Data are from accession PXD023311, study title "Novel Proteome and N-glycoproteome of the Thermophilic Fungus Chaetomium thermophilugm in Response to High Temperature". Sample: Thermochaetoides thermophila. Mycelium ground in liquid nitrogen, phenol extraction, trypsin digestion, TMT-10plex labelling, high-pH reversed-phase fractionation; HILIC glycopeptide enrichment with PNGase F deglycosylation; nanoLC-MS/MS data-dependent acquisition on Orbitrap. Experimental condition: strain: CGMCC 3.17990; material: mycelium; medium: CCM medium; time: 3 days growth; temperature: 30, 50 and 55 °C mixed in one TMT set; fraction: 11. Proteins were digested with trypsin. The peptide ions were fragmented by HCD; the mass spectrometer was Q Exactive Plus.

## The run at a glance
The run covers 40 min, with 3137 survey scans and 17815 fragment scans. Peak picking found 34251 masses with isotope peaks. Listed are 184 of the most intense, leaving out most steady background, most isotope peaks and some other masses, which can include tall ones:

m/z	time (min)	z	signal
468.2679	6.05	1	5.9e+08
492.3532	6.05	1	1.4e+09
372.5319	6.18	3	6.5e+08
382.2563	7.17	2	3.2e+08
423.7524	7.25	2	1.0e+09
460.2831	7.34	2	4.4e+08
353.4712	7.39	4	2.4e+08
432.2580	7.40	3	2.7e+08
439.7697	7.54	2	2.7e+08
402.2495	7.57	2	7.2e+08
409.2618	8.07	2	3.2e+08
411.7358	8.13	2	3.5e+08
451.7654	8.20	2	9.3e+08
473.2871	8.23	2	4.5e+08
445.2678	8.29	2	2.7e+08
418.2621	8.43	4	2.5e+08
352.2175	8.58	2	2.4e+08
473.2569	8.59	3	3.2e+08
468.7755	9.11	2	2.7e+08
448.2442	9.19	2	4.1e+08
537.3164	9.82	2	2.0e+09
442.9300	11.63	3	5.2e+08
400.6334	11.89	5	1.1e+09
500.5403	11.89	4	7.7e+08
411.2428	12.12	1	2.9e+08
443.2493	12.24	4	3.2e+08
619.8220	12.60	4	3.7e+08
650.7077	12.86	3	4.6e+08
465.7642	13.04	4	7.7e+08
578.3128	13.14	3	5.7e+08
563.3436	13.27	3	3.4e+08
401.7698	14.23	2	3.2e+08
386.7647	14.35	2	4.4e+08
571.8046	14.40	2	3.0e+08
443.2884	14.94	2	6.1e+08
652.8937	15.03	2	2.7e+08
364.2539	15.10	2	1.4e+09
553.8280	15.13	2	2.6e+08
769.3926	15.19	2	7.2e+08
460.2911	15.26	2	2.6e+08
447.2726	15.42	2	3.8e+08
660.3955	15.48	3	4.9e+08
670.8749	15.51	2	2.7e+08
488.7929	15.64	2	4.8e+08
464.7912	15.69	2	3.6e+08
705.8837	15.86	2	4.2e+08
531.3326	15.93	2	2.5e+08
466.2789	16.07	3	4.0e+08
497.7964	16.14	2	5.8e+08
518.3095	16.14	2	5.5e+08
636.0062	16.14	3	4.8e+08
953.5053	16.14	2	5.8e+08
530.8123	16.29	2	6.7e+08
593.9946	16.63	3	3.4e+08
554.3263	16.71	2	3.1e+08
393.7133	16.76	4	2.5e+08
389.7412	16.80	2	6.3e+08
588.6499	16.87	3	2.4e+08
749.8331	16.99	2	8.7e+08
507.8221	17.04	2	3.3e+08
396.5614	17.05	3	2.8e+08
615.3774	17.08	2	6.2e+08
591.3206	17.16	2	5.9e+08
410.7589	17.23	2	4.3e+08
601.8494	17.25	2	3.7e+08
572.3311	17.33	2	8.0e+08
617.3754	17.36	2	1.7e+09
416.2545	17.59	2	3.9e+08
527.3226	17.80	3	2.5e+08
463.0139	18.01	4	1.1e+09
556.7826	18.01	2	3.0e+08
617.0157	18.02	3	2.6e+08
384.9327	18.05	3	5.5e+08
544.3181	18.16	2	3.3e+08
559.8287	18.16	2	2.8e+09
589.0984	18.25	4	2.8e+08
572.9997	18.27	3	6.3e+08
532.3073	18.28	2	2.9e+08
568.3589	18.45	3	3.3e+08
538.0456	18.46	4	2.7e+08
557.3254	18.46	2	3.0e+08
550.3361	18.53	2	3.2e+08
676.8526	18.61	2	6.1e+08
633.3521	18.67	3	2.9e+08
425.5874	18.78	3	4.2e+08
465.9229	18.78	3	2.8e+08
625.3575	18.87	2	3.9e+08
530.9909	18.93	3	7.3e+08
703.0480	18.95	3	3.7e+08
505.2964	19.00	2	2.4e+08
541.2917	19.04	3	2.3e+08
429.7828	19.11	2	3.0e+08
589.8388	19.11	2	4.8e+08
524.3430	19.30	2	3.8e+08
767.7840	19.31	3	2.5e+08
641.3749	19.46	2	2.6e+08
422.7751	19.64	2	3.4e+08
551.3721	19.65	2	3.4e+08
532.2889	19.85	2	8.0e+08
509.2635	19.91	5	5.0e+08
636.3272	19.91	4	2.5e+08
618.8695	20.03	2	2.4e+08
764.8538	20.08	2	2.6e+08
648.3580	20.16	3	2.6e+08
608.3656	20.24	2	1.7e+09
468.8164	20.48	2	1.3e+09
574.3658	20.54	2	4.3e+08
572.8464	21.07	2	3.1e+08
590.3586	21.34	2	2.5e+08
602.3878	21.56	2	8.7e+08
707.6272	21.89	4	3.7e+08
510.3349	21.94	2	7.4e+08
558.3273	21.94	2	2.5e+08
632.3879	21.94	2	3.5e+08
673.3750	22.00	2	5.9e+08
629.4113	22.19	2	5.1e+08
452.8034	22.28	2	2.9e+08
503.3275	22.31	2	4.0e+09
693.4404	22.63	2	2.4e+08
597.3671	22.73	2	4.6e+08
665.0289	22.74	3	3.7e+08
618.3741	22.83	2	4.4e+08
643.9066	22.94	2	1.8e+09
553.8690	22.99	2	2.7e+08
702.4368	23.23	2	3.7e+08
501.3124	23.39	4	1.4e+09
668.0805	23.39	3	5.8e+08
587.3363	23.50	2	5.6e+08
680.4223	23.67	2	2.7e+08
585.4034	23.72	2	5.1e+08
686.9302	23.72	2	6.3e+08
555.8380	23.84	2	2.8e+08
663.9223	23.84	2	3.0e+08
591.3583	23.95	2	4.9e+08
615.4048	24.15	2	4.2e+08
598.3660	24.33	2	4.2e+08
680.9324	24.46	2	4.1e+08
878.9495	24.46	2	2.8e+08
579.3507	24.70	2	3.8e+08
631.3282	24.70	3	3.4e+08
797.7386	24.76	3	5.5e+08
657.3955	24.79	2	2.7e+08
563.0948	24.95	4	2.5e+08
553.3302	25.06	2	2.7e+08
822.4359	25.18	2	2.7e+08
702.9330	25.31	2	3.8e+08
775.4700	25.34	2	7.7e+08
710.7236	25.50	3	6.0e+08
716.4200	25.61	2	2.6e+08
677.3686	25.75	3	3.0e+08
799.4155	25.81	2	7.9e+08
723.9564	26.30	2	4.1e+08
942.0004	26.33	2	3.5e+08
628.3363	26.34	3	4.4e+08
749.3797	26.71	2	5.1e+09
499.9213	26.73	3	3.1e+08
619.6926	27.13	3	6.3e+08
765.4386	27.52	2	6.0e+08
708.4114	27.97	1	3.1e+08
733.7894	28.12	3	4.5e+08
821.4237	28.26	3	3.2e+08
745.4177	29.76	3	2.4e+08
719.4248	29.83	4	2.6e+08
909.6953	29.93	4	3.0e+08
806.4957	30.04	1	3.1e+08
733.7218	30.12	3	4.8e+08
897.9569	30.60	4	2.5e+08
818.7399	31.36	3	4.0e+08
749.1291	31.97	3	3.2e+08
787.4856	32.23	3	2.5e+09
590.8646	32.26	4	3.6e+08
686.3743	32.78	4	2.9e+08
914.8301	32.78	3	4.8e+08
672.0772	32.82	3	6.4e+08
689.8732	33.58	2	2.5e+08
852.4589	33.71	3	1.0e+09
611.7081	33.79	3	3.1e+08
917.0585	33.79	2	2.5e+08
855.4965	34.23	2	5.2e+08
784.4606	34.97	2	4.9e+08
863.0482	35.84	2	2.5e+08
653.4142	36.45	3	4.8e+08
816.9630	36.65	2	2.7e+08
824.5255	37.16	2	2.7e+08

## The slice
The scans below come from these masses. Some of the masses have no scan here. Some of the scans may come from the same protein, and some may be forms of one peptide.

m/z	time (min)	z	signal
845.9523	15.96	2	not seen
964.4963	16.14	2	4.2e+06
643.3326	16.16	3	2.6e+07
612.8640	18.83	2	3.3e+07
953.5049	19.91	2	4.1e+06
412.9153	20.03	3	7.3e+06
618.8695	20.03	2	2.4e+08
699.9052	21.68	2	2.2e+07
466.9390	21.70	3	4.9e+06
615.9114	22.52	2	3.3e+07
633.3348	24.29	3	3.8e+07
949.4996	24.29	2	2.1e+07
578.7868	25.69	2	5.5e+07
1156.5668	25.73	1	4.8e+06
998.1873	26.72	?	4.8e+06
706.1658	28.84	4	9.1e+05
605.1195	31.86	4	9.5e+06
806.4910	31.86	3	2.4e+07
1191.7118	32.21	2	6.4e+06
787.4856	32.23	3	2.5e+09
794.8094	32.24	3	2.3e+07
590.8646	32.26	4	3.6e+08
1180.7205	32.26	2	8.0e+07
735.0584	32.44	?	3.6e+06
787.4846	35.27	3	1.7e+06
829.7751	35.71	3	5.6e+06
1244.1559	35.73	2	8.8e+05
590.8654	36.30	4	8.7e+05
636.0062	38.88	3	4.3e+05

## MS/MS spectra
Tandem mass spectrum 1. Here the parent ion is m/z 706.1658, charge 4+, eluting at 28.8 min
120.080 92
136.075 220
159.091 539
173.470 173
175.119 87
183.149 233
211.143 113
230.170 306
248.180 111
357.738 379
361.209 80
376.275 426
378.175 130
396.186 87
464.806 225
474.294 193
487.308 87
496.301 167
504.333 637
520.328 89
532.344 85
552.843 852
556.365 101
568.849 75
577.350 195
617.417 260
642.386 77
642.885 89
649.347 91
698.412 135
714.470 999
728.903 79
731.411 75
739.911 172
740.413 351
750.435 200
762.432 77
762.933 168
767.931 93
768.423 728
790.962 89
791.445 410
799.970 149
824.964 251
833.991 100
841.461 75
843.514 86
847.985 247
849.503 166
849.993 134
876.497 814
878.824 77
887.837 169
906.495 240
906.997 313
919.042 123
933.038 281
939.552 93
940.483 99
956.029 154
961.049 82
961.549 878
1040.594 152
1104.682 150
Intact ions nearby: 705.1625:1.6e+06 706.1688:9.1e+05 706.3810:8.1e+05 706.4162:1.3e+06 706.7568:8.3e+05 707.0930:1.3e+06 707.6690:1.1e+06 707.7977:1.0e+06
Fragment ions: 714.470 = y4, 961.549 = b14^2, 876.497 = b12^2, 504.333 = y2, 159.091 = Imm-W, 376.275 = y1, 791.445 = b10^2, 357.738 = y4^2, 230.170 = tag ion, 933.038 = b13^2, 617.417 = y3, 847.985 = b11^2, 183.149 = int. IP-CO, 464.806 = b4^2, 474.294 = b2, 762.933 = b9^2, 698.412 = b8^2, 211.143 = int. IP, 487.308 = y2-NH3, 361.209 = b1
Likeliest peptide: [TMT6plex]-MIPK[TMT6plex]PNQQEGLGIGWPIQK[TMT6plex]
Estimated confidence: firm, 99%

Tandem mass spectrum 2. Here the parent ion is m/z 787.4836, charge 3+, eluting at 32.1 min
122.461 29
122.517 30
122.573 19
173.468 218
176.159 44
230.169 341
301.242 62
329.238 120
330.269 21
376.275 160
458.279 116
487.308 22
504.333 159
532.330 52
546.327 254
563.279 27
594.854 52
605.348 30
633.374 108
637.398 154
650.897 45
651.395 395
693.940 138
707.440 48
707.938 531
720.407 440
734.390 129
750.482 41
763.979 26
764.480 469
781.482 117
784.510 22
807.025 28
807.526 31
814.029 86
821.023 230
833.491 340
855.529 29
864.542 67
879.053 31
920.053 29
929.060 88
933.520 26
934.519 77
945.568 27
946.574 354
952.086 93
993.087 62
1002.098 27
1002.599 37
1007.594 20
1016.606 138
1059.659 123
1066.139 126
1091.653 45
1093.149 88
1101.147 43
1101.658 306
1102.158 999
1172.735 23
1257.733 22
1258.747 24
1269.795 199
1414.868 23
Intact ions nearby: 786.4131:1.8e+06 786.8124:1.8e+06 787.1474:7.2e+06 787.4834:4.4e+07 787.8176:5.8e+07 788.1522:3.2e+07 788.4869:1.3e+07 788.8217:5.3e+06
Fragment ions: 707.938 = b8^2, 764.480 = b9^2, 720.407 = y4, 651.395 = b7^2, 946.574 = y6, 230.169 = tag ion, 833.491 = y5, 546.327 = b5^2, 821.023 = b10^2, 1269.795 = y9, 376.275 = y1, 504.333 = y2, 1016.606 = y13^2, 734.390 = b4, 1059.659 = y7, 329.238 = b1, 781.482 = p-H2O^3, 458.279 = b2, 633.374 = y3, 952.086 = y12^2, 929.060 = b12^2, 814.029 = y10^2, 864.542 = b11^2, 993.087 = b13^2, 301.242 = a1, 594.854 = b6^2, 1091.653 = b5, 605.348 = b3, 855.529 = b11-H2O^2, 920.053 = b12-H2O^2, 1172.735 = y8, 1414.868 = b8, 487.308 = y2-NH3, 1007.594 = y13-H2O^2
Likeliest peptide: [TMT6plex]-VEFEK[TMT6plex]PLILLSEQK[TMT6plex]
Estimated confidence: firm, 99%

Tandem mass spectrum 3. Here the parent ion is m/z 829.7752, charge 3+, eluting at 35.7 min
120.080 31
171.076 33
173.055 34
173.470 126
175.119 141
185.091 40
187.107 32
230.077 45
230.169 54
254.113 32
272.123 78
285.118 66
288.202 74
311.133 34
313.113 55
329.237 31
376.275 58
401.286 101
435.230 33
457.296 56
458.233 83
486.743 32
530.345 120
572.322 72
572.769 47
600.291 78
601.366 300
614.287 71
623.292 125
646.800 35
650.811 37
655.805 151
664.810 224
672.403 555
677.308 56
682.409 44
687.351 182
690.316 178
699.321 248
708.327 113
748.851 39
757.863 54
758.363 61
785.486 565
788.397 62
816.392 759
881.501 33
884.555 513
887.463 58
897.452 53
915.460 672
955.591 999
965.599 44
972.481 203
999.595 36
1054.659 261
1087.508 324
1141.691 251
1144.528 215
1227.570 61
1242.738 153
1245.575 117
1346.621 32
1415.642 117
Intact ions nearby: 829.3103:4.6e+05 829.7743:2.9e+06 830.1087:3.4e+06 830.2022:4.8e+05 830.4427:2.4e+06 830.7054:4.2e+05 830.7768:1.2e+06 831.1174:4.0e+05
Fragment ions: 955.591 = y9, 816.392 = b5, 915.460 = b6, 785.486 = y7, 672.403 = y6, 884.555 = y8, 1087.508 = b8, 601.366 = y5, 1054.659 = y10, 1141.691 = y11, 1144.528 = b9, 972.481 = b7, 687.351 = b4, 1242.738 = y12, 175.119 = y1, 1245.575 = b10, 1415.642 = b12-H2O, 401.286 = y3, 272.123 = int. VGD, 288.202 = y2, 572.322 = b3, 788.397 = a5, 1227.570 = b10-H2O, 887.463 = a6, 457.296 = b2, 230.169 = tag ion, 897.452 = b6-H2O, 230.077 = int. GDG, 173.055 = int. GD, 187.107 = int. SV, 1346.621 = b11, 329.237 = b1
Likeliest peptide: [TMT6plex]-VQDDEVGDGTTSVAVLAAELLR
Estimated confidence: firm, 99%

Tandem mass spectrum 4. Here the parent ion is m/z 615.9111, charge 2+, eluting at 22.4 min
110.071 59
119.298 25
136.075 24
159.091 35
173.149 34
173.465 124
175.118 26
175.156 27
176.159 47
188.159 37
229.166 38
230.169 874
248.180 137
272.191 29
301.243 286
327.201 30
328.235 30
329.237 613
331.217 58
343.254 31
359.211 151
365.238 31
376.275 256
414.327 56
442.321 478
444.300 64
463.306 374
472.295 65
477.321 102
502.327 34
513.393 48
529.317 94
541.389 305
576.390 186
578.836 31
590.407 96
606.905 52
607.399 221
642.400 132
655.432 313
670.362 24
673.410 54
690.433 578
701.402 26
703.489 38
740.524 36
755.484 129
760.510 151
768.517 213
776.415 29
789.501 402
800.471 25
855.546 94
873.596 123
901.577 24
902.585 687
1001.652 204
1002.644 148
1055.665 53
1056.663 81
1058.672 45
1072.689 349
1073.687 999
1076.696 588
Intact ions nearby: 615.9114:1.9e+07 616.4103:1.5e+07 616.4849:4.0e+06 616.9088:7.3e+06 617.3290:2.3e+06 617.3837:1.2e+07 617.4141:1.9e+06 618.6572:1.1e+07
Fragment ions: 230.169 = tag ion, 902.585 = y6, 329.237 = b1, 690.433 = y4, 442.321 = b2, 789.501 = y5, 463.306 = y2, 655.432 = b4, 541.389 = b3, 301.243 = a1, 376.275 = y1, 607.399 = p-NH3^2, 768.517 = b5, 576.390 = y3, 855.546 = b6, 414.327 = a2, 673.410 = y4-NH3, 606.905 = p-H2O^2, 513.393 = a3, 740.524 = a5, 327.201 = int. LVN
Likeliest peptide: [TMT6plex]-VLVNISK[TMT6plex]
Estimated confidence: firm, 99%

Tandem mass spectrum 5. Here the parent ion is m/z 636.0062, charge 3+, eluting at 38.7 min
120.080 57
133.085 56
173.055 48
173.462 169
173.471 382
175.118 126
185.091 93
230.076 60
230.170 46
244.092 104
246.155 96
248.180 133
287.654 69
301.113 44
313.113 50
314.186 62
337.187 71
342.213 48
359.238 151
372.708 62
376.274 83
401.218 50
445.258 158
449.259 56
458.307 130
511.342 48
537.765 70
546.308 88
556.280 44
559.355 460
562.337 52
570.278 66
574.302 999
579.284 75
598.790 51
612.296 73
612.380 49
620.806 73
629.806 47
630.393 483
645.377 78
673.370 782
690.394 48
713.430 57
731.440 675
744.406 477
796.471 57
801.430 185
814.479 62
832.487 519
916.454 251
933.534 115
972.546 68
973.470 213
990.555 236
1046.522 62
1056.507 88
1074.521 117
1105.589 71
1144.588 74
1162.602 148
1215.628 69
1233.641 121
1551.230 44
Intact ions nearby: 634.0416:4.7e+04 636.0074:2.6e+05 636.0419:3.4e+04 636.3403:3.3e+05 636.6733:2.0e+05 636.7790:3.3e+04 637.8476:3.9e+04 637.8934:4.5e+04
Fragment ions: 574.302 = b3, 673.370 = b4, 731.440 = y7, 832.487 = y8, 630.393 = y6, 744.406 = b5, 559.355 = y5, 916.454 = b7, 990.555 = y10, 973.470 = b8, 801.430 = b6, 445.258 = b2, 359.238 = y3, 1162.602 = y12, 458.307 = y4, 175.118 = y1, 1233.641 = y13, 1074.521 = b9, 933.534 = y9, 244.092 = int. NE, 246.155 = y2, 546.308 = a3, 1056.507 = b9-H2O, 645.377 = a4, 1144.588 = y12-H2O, 1105.589 = y11, 1215.628 = y13-H2O, 972.546 = y10-H2O, 1046.522 = a9, 814.479 = y8-H2O, 230.076 = int. GDG, 713.430 = y7-H2O, 612.380 = y6-H2O, 173.055 = int. GD, 342.213 = y3-NH3, 230.170 = tag ion, 301.113 = int. AGDG
Likeliest peptide: [TMT6plex]-TNEVAGDGTTTATVLAR
Estimated confidence: firm, 99%

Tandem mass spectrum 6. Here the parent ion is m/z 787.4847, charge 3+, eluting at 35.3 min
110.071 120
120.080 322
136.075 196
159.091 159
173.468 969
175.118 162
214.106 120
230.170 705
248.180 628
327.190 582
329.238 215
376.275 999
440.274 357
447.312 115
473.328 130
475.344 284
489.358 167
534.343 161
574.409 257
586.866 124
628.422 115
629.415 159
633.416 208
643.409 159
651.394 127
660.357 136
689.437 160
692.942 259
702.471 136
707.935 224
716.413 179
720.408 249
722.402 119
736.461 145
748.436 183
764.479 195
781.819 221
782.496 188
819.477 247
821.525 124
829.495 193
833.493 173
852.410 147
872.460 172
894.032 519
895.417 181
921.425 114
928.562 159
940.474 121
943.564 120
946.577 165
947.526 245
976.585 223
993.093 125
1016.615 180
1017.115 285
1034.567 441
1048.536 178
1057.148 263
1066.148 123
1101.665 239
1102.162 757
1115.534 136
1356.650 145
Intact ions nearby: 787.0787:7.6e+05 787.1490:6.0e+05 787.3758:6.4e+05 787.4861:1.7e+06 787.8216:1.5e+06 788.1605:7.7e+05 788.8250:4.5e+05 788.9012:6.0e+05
The same precursor as scan 2, but 3 min later. Shared peaks include that scan's b8^2, b9^2, b13^2, y1, y4, y5, y6 and y13^2.
Fragment ions: 376.275 = y1, 230.170 = tag ion, 440.274 = b2-H2O, 120.080 = Imm-F, 1017.115 = y13^2 isotope, 720.408 = y4, 707.935 = b8^2, 781.819 = p-NH3^3, 329.238 = b1, 764.479 = b9^2, 1016.615 = y13^2, 833.493 = y5, 946.577 = y6, 928.562 = y6-H2O, 651.394 = b7^2, 993.093 = b13^2, 586.866 = y8^2, 943.564 = y12-NH3^2
Likeliest peptide: [TMT6plex]-VEFEK[TMT6plex]PLILLSEQK[TMT6plex]
Estimated confidence: firm, 99%

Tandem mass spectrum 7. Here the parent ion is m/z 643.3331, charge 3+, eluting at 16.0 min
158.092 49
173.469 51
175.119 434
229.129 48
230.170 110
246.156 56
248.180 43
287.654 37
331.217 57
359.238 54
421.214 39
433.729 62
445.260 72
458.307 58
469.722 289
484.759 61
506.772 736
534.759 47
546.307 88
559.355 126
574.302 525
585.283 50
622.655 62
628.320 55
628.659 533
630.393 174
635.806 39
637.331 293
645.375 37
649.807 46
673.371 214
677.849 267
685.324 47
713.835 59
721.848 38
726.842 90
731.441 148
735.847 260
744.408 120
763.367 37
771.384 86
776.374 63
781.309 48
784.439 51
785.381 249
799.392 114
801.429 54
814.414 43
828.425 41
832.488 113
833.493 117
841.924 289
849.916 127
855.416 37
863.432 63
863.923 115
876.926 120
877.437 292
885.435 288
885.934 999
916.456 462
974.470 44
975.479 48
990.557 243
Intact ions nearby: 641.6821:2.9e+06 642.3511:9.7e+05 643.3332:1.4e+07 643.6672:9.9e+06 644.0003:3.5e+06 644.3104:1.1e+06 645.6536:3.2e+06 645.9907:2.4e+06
Against scan 5, this peptide measures about 21.98 Da heavier. Shared peaks include that scan's y2, y3, y4, y5, y6, y7, y8 and y10.
Fragment ions: 574.302 = b3, 175.119 = y1, 637.331 = p-H2O^3, 677.849 = y14^2, 990.557 = y10, 673.371 = b4, 630.393 = y6, 731.441 = y7, 559.355 = y5, 744.408 = b5, 833.493 = y8 isotope, 799.392 = y16^2, 832.488 = y8, 230.170 = tag ion, 546.307 = a3, 445.260 = b2, 458.307 = y4, 331.217 = b1, 246.156 = y2, 628.320 = y13^2, 359.238 = y3, 801.429 = b6, 158.092 = y1-NH3, 229.129 = y2-NH3, 645.375 = a4
Likeliest peptide: [TMT6plex]-TNEVAGDGTTTATVLAR + a sodium ion in place of a proton (+21.982 Da) (site open)
Estimated confidence: good, 90%

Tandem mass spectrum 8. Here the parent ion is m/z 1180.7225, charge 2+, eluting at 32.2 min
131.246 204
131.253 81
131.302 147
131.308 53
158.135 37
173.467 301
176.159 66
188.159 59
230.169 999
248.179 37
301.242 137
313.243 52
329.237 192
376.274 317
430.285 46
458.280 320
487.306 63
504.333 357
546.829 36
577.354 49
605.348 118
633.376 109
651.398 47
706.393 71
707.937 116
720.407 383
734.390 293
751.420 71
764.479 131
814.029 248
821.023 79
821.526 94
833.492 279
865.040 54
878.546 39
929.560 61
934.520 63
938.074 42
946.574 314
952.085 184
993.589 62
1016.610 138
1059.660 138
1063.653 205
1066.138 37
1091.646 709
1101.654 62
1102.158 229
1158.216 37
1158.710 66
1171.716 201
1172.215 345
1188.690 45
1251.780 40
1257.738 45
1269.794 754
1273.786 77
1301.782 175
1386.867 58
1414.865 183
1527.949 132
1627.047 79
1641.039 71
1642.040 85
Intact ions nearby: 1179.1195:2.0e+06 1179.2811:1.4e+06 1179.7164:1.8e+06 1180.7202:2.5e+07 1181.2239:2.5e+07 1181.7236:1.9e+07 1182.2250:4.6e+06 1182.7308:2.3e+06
The same neutral mass as scan 2, in a different charge state and at about the same time. Shared peaks include scan 2's y4, y5, y6, y7, y9, y10^2, y12^2 and y13^2.
Fragment ions: 230.169 = tag ion, 1269.794 = y9, 1091.646 = b5, 720.407 = y4, 504.333 = y2, 1172.215 = p-NH3^2, 458.280 = b2, 376.274 = y1, 946.574 = y6, 734.390 = b4, 833.492 = y5, 814.029 = y10^2, 1063.653 = a5, 1171.716 = p-H2O^2, 329.237 = b1, 952.085 = y12^2, 1414.865 = b8, 1301.782 = b7, 1016.610 = y13^2, 1059.660 = y7, 301.242 = a1, 1527.949 = b9, 764.479 = b9^2, 605.348 = b3, 707.937 = b8^2, 633.376 = y3, 821.526 = b10^2 isotope, 1642.040 = b10 isotope, 821.023 = b10^2, 1627.047 = y10, 1273.786 = a7, 1641.039 = b10, 706.393 = a4, 487.306 = y2-NH3, 1386.867 = a8, 577.354 = a3, 651.398 = b7^2, 430.285 = a2, 1188.690 = b6, 1251.780 = y9-H2O, 878.546 = y11^2
Likeliest peptide: [TMT6plex]-VEFEK[TMT6plex]PLILLSEQK[TMT6plex]
Estimated confidence: firm, 99%

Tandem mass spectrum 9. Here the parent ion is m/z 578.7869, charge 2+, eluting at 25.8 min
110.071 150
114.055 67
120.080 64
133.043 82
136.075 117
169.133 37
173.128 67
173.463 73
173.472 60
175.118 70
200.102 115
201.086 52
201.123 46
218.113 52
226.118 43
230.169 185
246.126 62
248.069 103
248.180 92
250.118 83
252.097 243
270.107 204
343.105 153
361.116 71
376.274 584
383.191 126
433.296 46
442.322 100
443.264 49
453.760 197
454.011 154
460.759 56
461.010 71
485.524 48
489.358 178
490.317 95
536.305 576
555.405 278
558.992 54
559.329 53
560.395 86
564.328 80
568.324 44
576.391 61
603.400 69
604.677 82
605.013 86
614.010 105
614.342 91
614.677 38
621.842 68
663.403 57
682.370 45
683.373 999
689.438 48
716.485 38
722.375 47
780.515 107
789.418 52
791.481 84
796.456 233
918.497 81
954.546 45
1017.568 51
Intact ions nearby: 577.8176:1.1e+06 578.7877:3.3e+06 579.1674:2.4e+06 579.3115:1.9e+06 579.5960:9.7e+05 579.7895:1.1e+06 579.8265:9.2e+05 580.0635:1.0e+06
Fragment ions: 683.373 = y3, 376.274 = y1, 536.305 = y2, 796.456 = y4, 230.169 = tag ion, 343.105 = b3-H2O, 133.043 = Imm-C(cam), 361.116 = b3, 114.055 = b1, 120.080 = Imm-F, 201.086 = b2
Likeliest peptide: [Acetyl]-ASC[Carbamidomethyl]IFC[Carbamidomethyl]K[TMT6plex]
Estimated confidence: firm, 99%
Further peaks fit a co-eluting peptide: [TMT6plex]-VLIPQYGGTSIK[TMT6plex] (3+), giving 442.322 = b2, 489.358 = y2, 555.405 = b3, 576.391 = y3, 780.515 = b5, 791.481 = y6, 954.546 = y7

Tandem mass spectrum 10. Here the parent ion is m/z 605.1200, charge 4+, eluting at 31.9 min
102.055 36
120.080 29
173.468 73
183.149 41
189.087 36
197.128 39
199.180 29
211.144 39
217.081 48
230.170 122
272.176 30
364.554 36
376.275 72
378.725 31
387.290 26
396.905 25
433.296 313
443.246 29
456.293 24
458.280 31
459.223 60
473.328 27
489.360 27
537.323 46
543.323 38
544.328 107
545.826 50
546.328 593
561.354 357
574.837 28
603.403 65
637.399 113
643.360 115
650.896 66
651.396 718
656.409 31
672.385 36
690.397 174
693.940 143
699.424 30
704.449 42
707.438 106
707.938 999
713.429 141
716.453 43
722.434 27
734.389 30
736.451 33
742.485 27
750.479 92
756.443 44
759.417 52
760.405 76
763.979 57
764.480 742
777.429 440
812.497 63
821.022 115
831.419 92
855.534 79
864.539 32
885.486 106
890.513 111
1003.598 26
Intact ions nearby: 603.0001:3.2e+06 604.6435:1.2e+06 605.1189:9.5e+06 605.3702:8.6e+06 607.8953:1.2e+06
Fragment ions: -
Likeliest peptide: no reliable match

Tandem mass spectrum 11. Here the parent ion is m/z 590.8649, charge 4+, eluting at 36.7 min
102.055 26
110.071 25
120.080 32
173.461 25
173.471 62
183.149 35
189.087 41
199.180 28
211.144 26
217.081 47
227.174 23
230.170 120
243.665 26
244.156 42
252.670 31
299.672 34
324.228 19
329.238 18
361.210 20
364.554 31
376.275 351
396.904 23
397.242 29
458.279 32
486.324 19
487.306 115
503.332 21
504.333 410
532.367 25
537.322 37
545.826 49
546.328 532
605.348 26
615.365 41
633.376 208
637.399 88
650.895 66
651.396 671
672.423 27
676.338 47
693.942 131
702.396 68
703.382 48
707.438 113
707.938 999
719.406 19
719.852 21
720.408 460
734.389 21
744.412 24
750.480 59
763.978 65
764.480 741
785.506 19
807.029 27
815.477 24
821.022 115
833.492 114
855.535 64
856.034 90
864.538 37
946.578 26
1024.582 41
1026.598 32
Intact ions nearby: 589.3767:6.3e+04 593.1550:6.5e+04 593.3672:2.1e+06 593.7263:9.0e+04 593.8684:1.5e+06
The same neutral mass as scan 8, in a different charge state, but 5 min later. The peaks in common include that scan's b9^2, b10^2, y1, y2, y3, y4, y5 and y6.
Fragment ions: 707.938 = b8^2, 764.480 = b9^2, 651.396 = b7^2, 546.328 = b5^2, 720.408 = y4, 504.333 = y2, 376.275 = y1, 633.376 = y3, 230.170 = tag ion, 487.306 = y2-NH3, 821.022 = b10^2, 833.492 = y5, 856.034 = b11-H2O^2 isotope, 702.396 = y4-H2O, 855.535 = b11-H2O^2, 703.382 = y4-NH3, 217.081 = int. SE, 244.156 = y2-NH3^2, 615.365 = y3-H2O, 189.087 = int. SE-CO, 537.322 = b5-H2O^2, 864.538 = b11^2, 183.149 = int. PL-CO, 458.279 = b2, 120.080 = Imm-F, 252.670 = y2^2, 199.180 = int. LI-CO, 946.578 = y6, 605.348 = b3, 102.055 = Imm-E, 211.144 = int. PL, 815.477 = y5-H2O, 227.174 = int. LI, 734.389 = b4, 324.228 = int. PLI, 486.324 = y2-H2O, 329.238 = b1
Likeliest peptide: [TMT6plex]-VEFEK[TMT6plex]PLILLSEQK[TMT6plex]
Estimated confidence: firm, 99%

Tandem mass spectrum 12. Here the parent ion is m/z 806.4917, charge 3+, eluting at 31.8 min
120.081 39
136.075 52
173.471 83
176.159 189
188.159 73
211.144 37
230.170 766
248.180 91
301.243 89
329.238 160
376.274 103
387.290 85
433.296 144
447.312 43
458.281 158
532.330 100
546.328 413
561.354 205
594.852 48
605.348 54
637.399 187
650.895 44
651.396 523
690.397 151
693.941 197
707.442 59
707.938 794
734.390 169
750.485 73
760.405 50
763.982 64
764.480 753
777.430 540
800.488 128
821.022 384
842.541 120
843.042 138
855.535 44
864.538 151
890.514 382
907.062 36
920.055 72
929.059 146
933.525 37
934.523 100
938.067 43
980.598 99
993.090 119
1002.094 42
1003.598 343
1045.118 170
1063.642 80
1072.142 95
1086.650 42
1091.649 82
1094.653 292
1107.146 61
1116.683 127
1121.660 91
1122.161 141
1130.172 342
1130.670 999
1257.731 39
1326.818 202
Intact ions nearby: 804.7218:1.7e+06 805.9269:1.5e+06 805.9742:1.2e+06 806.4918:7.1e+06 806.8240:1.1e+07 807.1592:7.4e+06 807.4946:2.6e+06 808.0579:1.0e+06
Fragment ions: -
Likeliest peptide: no peptide assigned

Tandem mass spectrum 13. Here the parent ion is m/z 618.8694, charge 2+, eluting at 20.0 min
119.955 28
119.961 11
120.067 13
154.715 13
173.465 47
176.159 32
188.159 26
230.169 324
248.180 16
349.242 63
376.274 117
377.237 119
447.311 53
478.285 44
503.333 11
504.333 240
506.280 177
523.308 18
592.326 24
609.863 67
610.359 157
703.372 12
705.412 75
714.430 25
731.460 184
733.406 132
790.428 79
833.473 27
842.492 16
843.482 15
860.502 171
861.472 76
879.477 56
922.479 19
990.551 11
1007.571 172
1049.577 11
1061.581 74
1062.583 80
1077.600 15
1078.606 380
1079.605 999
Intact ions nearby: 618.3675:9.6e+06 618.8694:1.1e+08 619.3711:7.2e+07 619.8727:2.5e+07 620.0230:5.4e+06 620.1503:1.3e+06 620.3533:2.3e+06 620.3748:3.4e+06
Fragment ions: 230.169 = tag ion, 504.333 = y3, 731.460 = y5, 506.280 = b2, 860.502 = y6, 610.359 = p-NH3^2, 733.406 = b4, 377.237 = b1, 376.274 = y1, 790.428 = b5, 861.472 = b6, 705.412 = a4, 609.863 = p-H2O^2, 349.242 = a1, 447.311 = y2, 478.285 = a2, 833.473 = a6, 714.430 = y5-NH3, 592.326 = a3, 842.492 = y6-H2O, 843.482 = y6-NH3
Likeliest peptide: [TMT6plex]-FENLGAK[TMT6plex]
Estimated confidence: firm, 98%

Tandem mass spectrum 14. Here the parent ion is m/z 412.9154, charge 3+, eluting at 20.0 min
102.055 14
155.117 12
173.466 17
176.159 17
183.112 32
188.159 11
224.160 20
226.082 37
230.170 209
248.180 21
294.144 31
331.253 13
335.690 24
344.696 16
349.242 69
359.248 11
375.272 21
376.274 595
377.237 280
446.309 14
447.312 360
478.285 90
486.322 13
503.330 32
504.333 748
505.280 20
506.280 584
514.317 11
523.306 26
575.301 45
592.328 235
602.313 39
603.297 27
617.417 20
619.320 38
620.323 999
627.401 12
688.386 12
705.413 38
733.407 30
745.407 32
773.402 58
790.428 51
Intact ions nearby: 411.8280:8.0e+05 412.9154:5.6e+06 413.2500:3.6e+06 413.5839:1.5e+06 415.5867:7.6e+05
The same neutral mass as scan 13, in a different charge state and at about the same time. The peaks in common include that scan's b1, b2, b4, b5, y1, y2 and y3.
Fragment ions: 620.323 = b3, 504.333 = y3, 376.274 = y1, 506.280 = b2, 447.312 = y2, 377.237 = b1, 592.328 = a3, 230.170 = tag ion, 478.285 = a2, 349.242 = a1, 773.402 = b5-NH3, 790.428 = b5, 602.313 = b3-H2O, 705.413 = a4, 733.407 = b4, 603.297 = b3-NH3, 224.160 = y2^2, 617.417 = y4, 102.055 = Imm-E, 486.322 = y3-H2O, 359.248 = y1-NH3
Likeliest peptide: [TMT6plex]-FENLGAK[TMT6plex]
Estimated confidence: firm, 99%

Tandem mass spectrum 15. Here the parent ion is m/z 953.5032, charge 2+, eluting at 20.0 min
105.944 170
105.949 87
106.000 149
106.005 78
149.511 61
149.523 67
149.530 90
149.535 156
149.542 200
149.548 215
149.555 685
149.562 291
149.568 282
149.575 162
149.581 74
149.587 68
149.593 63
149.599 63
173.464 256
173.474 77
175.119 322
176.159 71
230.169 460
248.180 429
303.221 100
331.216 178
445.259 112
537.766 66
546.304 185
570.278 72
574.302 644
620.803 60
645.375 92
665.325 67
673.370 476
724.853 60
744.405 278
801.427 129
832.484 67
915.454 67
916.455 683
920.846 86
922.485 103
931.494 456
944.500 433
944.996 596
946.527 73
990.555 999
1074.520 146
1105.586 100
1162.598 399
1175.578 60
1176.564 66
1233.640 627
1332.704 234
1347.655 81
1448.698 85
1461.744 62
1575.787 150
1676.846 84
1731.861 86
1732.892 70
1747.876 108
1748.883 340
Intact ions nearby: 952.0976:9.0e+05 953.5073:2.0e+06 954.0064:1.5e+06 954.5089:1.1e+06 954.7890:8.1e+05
Same neutral mass as scan 5, at another charge, but 19 min earlier. Shared peaks include scan 5's b7, b9, y1, y8, y10, y11, y12 and y13.
Fragment ions: 990.555 = y10, 916.455 = b7, 574.302 = b3, 1233.640 = y13, 944.996 = p-NH3^2, 673.370 = b4, 230.169 = tag ion, 944.500 = p-H2O^2, 1162.598 = y12, 175.119 = y1, 744.405 = b5, 1332.704 = y14, 546.304 = a3, 331.216 = b1, 1575.787 = y16, 1074.520 = b9, 801.427 = b6, 445.259 = b2, 303.221 = a1, 1105.586 = y11, 645.375 = a4, 1448.698 = b13, 1347.655 = b12, 832.484 = y8, 1461.744 = y15, 1175.578 = b10
Likeliest peptide: [TMT6plex]-TNEVAGDGTTTATVLAR
Estimated confidence: firm, 99%

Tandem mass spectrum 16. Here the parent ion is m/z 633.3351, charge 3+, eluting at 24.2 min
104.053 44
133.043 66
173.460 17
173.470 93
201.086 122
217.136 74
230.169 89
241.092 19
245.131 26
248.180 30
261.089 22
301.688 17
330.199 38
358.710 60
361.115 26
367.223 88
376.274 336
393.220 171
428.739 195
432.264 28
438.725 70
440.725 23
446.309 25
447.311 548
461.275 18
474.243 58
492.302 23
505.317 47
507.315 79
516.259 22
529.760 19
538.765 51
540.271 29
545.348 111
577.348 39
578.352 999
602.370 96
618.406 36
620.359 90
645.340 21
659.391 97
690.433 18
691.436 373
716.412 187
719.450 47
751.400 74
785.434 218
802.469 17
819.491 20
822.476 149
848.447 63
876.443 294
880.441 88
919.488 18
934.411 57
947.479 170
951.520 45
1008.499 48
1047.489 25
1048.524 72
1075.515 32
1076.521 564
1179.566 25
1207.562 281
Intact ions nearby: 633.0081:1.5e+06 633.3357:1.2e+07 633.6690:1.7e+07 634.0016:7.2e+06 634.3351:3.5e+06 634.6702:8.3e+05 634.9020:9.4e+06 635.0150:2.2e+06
Fragment ions: 578.352 = y3, 1076.521 = b9, 447.311 = y2, 691.436 = y4, 376.274 = y1, 876.443 = b7, 1207.562 = b10, 716.412 = b6, 947.479 = b8, 822.476 = y5, 201.086 = int. AE, 545.348 = b3, 659.391 = b5, 602.370 = b4, 230.169 = tag ion, 217.136 = int. MI-CO, 1048.524 = a9, 133.043 = Imm-C(cam), 848.447 = a7, 951.520 = y6, 104.053 = Imm-M, 432.264 = b2, 361.115 = int. C[Carbamidomethyl]AE, 245.131 = int. MI, 1179.566 = a10, 261.089 = int. EM, 919.488 = a8
Likeliest peptide: [TMT6plex]-TTLGGGC[Carbamidomethyl]AEMIMAK[TMT6plex]
Estimated confidence: firm, 99%

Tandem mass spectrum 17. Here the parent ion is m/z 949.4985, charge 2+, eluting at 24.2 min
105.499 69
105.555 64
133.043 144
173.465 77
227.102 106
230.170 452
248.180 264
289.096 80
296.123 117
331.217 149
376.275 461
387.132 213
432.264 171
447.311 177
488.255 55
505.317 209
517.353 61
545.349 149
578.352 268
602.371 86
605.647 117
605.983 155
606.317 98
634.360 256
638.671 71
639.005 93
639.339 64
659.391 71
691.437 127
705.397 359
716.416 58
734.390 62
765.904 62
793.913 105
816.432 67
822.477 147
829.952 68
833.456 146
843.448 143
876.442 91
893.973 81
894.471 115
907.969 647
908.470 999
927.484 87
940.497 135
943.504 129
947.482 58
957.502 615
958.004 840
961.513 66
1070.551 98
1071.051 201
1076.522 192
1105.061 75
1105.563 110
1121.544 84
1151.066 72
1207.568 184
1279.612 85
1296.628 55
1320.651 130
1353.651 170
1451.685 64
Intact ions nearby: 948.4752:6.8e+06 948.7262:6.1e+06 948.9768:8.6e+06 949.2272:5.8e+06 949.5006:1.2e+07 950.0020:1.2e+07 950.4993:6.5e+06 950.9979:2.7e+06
Same neutral mass as scan 16, at another charge and at about the same time. The peaks in common include that scan's b8, b9, b10, y1, y2, y3, y4 and y5.
Fragment ions: 376.275 = y1, 230.170 = tag ion, 578.352 = y3, 1076.522 = b9, 1207.568 = b10, 447.311 = y2, 432.264 = b2, 1353.651 = y11, 545.349 = b3, 331.217 = b1, 822.477 = y5, 133.043 = Imm-C(cam), 940.497 = p-H2O^2, 1320.651 = b11, 691.437 = y4, 876.442 = b7, 602.371 = b4, 1279.612 = y10-NH3, 289.096 = int. GC[Carbamidomethyl]A, 659.391 = b5, 1451.685 = b12, 517.353 = a3, 947.482 = b8, 716.416 = b6, 1296.628 = y10
Likeliest peptide: [TMT6plex]-TTLGGGC[Carbamidomethyl]AEMIMAK[TMT6plex]
Estimated confidence: firm, 99%

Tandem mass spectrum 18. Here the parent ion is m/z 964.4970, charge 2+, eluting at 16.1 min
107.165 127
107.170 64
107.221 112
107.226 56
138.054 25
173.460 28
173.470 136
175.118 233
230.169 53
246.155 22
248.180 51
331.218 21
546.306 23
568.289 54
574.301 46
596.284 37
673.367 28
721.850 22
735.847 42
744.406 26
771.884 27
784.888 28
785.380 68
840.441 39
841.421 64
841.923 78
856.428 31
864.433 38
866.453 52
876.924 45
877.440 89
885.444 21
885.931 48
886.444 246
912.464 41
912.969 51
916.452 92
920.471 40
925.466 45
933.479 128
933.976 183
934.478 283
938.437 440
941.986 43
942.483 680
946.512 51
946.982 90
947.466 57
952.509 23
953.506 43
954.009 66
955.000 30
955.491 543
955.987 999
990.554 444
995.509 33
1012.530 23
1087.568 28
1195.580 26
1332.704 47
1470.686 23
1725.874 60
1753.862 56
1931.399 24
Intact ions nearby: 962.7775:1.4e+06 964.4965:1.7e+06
Same neutral mass as scan 7, at another charge and at about the same time. The peaks in common include that scan's b1, b3, b4, b5, y1, y2 and y10.
Fragment ions: 955.987 = p-NH3^2, 955.491 = p-H2O^2, 990.554 = y10, 938.437 = b7, 175.118 = y1, 1725.874 = a16, 1753.862 = b16, 230.169 = tag ion, 574.301 = b3, 673.367 = b4, 744.406 = b5, 1470.686 = b13, 546.306 = a3, 246.155 = y2, 331.218 = b1
Likeliest peptide: [TMT6plex]-TNEVAGDGTTTATVLAR with a sodium ion in place of a proton (+21.982 Da); the site is not settled
Estimated confidence: good, 90%

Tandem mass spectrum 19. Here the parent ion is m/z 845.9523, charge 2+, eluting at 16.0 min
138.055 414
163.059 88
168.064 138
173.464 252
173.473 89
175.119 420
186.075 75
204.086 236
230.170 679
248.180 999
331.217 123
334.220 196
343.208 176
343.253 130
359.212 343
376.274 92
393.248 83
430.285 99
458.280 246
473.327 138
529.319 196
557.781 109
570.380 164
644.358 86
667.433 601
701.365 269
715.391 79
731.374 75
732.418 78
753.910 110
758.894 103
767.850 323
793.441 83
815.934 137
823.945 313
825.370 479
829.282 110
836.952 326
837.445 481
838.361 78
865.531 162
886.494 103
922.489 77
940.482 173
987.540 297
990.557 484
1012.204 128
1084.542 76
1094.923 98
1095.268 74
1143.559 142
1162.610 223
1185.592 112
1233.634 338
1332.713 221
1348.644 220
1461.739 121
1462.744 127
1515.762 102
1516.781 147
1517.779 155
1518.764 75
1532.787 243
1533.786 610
Compared with scan 15, the neutral mass is about 215.10 Da lighter. Recurring here: that scan's y1, y10, y12 and y14. Shifted by that mass: that scan's b4 to 458.280 (b2 here), b7 to 701.365 (b5 here).
Fragment ions: 230.170 = tag ion, 990.557 = y10, 837.445 = p-NH3^2, 175.119 = y1, 359.212 = b1, 836.952 = p-H2O^2, 701.365 = b5, 458.280 = b2, 1162.610 = y12, 1332.713 = y14, 529.319 = b3, 331.217 = a1, 430.285 = a2
Likeliest peptide: [TMT6plex]-EVAGDGTTTATVLAR
Estimated confidence: tentative, 50%

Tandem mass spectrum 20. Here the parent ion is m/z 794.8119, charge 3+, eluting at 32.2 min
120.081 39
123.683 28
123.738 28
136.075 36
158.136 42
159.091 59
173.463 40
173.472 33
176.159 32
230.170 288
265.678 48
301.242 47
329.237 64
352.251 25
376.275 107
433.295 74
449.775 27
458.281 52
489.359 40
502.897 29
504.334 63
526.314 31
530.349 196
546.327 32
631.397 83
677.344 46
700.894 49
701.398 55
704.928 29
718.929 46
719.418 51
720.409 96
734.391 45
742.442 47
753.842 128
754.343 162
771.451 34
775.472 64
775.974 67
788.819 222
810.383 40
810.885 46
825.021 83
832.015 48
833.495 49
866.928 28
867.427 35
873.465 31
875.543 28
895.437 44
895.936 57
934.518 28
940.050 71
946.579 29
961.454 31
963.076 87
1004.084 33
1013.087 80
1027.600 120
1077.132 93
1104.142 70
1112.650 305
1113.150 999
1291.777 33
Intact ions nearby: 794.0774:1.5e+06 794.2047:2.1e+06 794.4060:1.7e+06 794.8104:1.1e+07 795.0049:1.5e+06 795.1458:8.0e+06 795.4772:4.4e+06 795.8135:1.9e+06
Fragment ions: -
Likeliest peptide: unassigned

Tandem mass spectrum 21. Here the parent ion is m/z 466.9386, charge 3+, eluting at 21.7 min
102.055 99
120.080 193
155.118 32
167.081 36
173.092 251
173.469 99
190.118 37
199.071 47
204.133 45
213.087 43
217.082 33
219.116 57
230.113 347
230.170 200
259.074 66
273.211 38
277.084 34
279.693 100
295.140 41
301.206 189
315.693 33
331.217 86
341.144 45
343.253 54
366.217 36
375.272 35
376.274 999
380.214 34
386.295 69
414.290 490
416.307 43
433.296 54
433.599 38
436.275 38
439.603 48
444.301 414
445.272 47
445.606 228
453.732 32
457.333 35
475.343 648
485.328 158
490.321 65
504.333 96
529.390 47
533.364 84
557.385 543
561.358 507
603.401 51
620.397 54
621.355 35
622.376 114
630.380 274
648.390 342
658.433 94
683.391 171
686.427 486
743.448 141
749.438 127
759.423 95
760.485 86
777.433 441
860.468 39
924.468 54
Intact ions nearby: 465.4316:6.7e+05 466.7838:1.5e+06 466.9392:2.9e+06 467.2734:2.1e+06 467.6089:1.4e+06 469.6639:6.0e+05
Fragment ions: 376.274 = y1, 475.343 = y2, 561.358 = b3, 414.290 = b2, 777.433 = b5, 648.390 = b4, 630.380 = b4-H2O, 445.606 = p-CH4SO^3, 230.170 = tag ion, 120.080 = Imm-F, 301.206 = b1, 749.438 = a5, 622.376 = y3, 102.055 = Imm-E, 759.423 = b5-H2O, 533.364 = a3, 386.295 = a2, 259.074 = int. EM[Oxidation]-H2O, 924.468 = b6, 620.397 = a4, 199.071 = int. SE-H2O, 860.468 = b6-CH4SO, 273.211 = a1, 457.333 = y2-H2O, 277.084 = int. EM[Oxidation], 217.082 = int. SE
Likeliest peptide: [TMT6plex]-AIFSEM[Oxidation]VK[TMT6plex]
Estimated confidence: firm, 99%

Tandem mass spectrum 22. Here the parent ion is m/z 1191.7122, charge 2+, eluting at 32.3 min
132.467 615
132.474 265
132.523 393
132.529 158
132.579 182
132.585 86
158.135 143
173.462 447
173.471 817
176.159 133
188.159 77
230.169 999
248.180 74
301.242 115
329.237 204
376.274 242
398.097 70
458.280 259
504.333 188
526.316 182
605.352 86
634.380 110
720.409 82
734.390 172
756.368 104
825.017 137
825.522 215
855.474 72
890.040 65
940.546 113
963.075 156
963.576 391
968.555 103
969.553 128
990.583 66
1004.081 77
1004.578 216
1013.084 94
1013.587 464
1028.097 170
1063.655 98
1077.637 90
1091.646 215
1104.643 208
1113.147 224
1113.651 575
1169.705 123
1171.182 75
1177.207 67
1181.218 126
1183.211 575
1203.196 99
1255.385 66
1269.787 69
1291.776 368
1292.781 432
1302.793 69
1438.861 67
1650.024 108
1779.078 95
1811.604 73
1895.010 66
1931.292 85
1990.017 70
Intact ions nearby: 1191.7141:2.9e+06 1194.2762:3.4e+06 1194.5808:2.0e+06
Relative to scan 6, the neutral mass is about 21.98 Da heavier. Shared peaks include scan 6's b1 and y1. Shifted by that mass, divided by the ion's charge: that scan's b13^2 to 1004.081, y5 to 855.474, y6 to 968.555.
Fragment ions: 230.169 = tag ion, 1292.781 = y9 isotope, 1291.776 = y9, 458.280 = b2, 376.274 = y1, 1091.646 = b5, 825.522 = y10^2 isotope, 329.237 = b1, 504.333 = y2, 734.390 = b4, 963.075 = y12^2, 825.017 = y10^2, 301.242 = a1, 968.555 = y6, 1063.655 = a5, 605.352 = b3, 1004.081 = b13^2, 855.474 = y5
Likeliest peptide: [TMT6plex]-VEFEK[TMT6plex]PLILLSEQK[TMT6plex] and a sodium ion in place of a proton (+21.982 Da), position not fixed by the fragments
Estimated confidence: good, 90%

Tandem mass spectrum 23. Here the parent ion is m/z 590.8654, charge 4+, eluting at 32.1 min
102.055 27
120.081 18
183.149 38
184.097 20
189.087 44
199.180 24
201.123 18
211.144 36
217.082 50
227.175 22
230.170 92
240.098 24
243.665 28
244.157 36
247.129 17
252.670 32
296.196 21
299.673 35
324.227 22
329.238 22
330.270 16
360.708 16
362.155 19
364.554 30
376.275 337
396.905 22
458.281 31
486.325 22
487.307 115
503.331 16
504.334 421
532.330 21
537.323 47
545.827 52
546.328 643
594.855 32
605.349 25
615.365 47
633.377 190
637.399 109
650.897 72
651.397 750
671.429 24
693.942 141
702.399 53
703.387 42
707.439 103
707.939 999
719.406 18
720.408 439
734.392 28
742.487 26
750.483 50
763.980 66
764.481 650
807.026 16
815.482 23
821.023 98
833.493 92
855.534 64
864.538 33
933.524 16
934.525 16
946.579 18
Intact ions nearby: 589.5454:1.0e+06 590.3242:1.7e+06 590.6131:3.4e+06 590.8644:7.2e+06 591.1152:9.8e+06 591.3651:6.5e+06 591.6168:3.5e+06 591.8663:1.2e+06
Same neutral mass as scan 6, at another charge, but 3 min earlier. Recurring here: that scan's b1, b7^2, b8^2, b9^2, y1, y4, y5 and y6.
Fragment ions: 707.939 = b8^2, 651.397 = b7^2, 764.481 = b9^2, 546.328 = b5^2, 720.408 = y4, 504.334 = y2, 376.275 = y1, 633.377 = y3, 487.307 = y2-NH3, 821.023 = b10^2, 833.493 = y5, 230.170 = tag ion, 855.534 = b11-H2O^2, 702.399 = y4-H2O, 217.082 = int. SE, 615.365 = y3-H2O, 537.323 = b5-H2O^2, 189.087 = int. SE-CO, 703.387 = y4-NH3, 183.149 = int. PL-CO, 211.144 = int. PL, 244.157 = y2-NH3^2, 864.538 = b11^2, 594.855 = b6^2, 252.670 = y2^2, 458.281 = b2, 734.392 = b4, 102.055 = Imm-E, 605.349 = b3, 199.180 = int. LI-CO, 815.482 = y5-H2O, 227.175 = int. LI, 486.325 = y2-H2O, 324.227 = int. PLI, 329.238 = b1, 120.081 = Imm-F, 946.579 = y6, 201.123 = int. LS, 360.708 = y4^2
Likeliest peptide: [TMT6plex]-VEFEK[TMT6plex]PLILLSEQK[TMT6plex]
Estimated confidence: firm, 99%

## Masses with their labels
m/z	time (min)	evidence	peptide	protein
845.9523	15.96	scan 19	[TMT6plex]-EVAGDGTTTATVLAR (uncertain)	Mitochondrial heat shock protein 60-like protein (G0RYB3), if the peptide is right
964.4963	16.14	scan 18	[TMT6plex]-TNEVAGDGTTTATVLAR with a sodium ion in place of a proton (+21.982 Da); the site is not settled	Mitochondrial heat shock protein 60-like protein (G0RYB3)
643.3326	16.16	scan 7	[TMT6plex]-TNEVAGDGTTTATVLAR + a sodium ion in place of a proton (+21.982 Da) (site open)	Mitochondrial heat shock protein 60-like protein (G0RYB3)
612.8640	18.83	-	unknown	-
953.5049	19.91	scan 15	[TMT6plex]-TNEVAGDGTTTATVLAR	Mitochondrial heat shock protein 60-like protein (G0RYB3)
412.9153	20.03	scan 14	[TMT6plex]-FENLGAK[TMT6plex]	Mitochondrial heat shock protein 60-like protein (G0RYB3)
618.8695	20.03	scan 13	[TMT6plex]-FENLGAK[TMT6plex]	Mitochondrial heat shock protein 60-like protein (G0RYB3)
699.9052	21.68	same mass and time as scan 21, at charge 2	[TMT6plex]-AIFSEM[Oxidation]VK[TMT6plex]	Mitochondrial heat shock protein 60-like protein (G0RYB3)
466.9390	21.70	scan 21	[TMT6plex]-AIFSEM[Oxidation]VK[TMT6plex]	Mitochondrial heat shock protein 60-like protein (G0RYB3)
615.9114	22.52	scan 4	[TMT6plex]-VLVNISK[TMT6plex]	T-complex protein 1 subunit beta (G0RXS5)
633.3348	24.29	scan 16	[TMT6plex]-TTLGGGC[Carbamidomethyl]AEMIMAK[TMT6plex]	T-complex protein 1 subunit beta (G0RXS5)
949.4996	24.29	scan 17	[TMT6plex]-TTLGGGC[Carbamidomethyl]AEMIMAK[TMT6plex]	T-complex protein 1 subunit beta (G0RXS5)
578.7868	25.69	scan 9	[Acetyl]-ASC[Carbamidomethyl]IFC[Carbamidomethyl]K[TMT6plex]	Adenosine 5'-monophosphoramidase HNT1 (G0S2K6)
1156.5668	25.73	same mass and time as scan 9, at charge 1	[Acetyl]-ASC[Carbamidomethyl]IFC[Carbamidomethyl]K[TMT6plex]	Adenosine 5'-monophosphoramidase HNT1 (G0S2K6)
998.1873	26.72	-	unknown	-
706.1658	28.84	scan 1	[TMT6plex]-MIPK[TMT6plex]PNQQEGLGIGWPIQK[TMT6plex]	Adenosine 5'-monophosphoramidase HNT1 (G0S2K6)
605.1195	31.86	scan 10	unknown	-
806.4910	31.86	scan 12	unknown	-
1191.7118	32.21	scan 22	[TMT6plex]-VEFEK[TMT6plex]PLILLSEQK[TMT6plex] with a sodium ion in place of a proton (+21.982 Da); the site is not settled	Mitochondrial heat shock protein 60-like protein (G0RYB3)
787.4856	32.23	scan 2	[TMT6plex]-VEFEK[TMT6plex]PLILLSEQK[TMT6plex]	Mitochondrial heat shock protein 60-like protein (G0RYB3)
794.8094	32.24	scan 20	unknown	-
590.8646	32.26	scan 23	[TMT6plex]-VEFEK[TMT6plex]PLILLSEQK[TMT6plex]	Mitochondrial heat shock protein 60-like protein (G0RYB3)
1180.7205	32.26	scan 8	[TMT6plex]-VEFEK[TMT6plex]PLILLSEQK[TMT6plex]	Mitochondrial heat shock protein 60-like protein (G0RYB3)
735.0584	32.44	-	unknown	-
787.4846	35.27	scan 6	[TMT6plex]-VEFEK[TMT6plex]PLILLSEQK[TMT6plex]	Mitochondrial heat shock protein 60-like protein (G0RYB3)
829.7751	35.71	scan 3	[TMT6plex]-VQDDEVGDGTTSVAVLAAELLR	T-complex protein 1 subunit beta (G0RXS5)
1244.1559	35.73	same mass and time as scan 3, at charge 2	[TMT6plex]-VQDDEVGDGTTSVAVLAAELLR	T-complex protein 1 subunit beta (G0RXS5)
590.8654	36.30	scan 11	[TMT6plex]-VEFEK[TMT6plex]PLILLSEQK[TMT6plex]	Mitochondrial heat shock protein 60-like protein (G0RYB3)
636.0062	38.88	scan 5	[TMT6plex]-TNEVAGDGTTTATVLAR	Mitochondrial heat shock protein 60-like protein (G0RYB3)

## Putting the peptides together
- Scans 1 and 9: 2 peptides of Adenosine 5'-monophosphoramidase HNT1 (CTHT_0017560, G0S2K6, Chaetomium thermophilum). These scans cover residues 2-8 and 101-119 of its 136 residues.
- Scans 2, 5, 6, 7, 8, 11, 13, 14, 15, 18, 21, 22 and 23: 4 peptides of Mitochondrial heat shock protein 60-like protein (CTHT_0006080, G0RYB3, Chaetomium thermophilum). These scans cover residues 92-98, 107-131 and 239-252 of its 575 residues. Scan 19 may belong here too.
- Scans 3, 4, 16 and 17: 3 peptides of T-complex protein 1 subunit beta (CTHT_0000220, G0RXS5, Chaetomium thermophilum). These scans cover residues 80-108 and 403-416 of its 530 residues.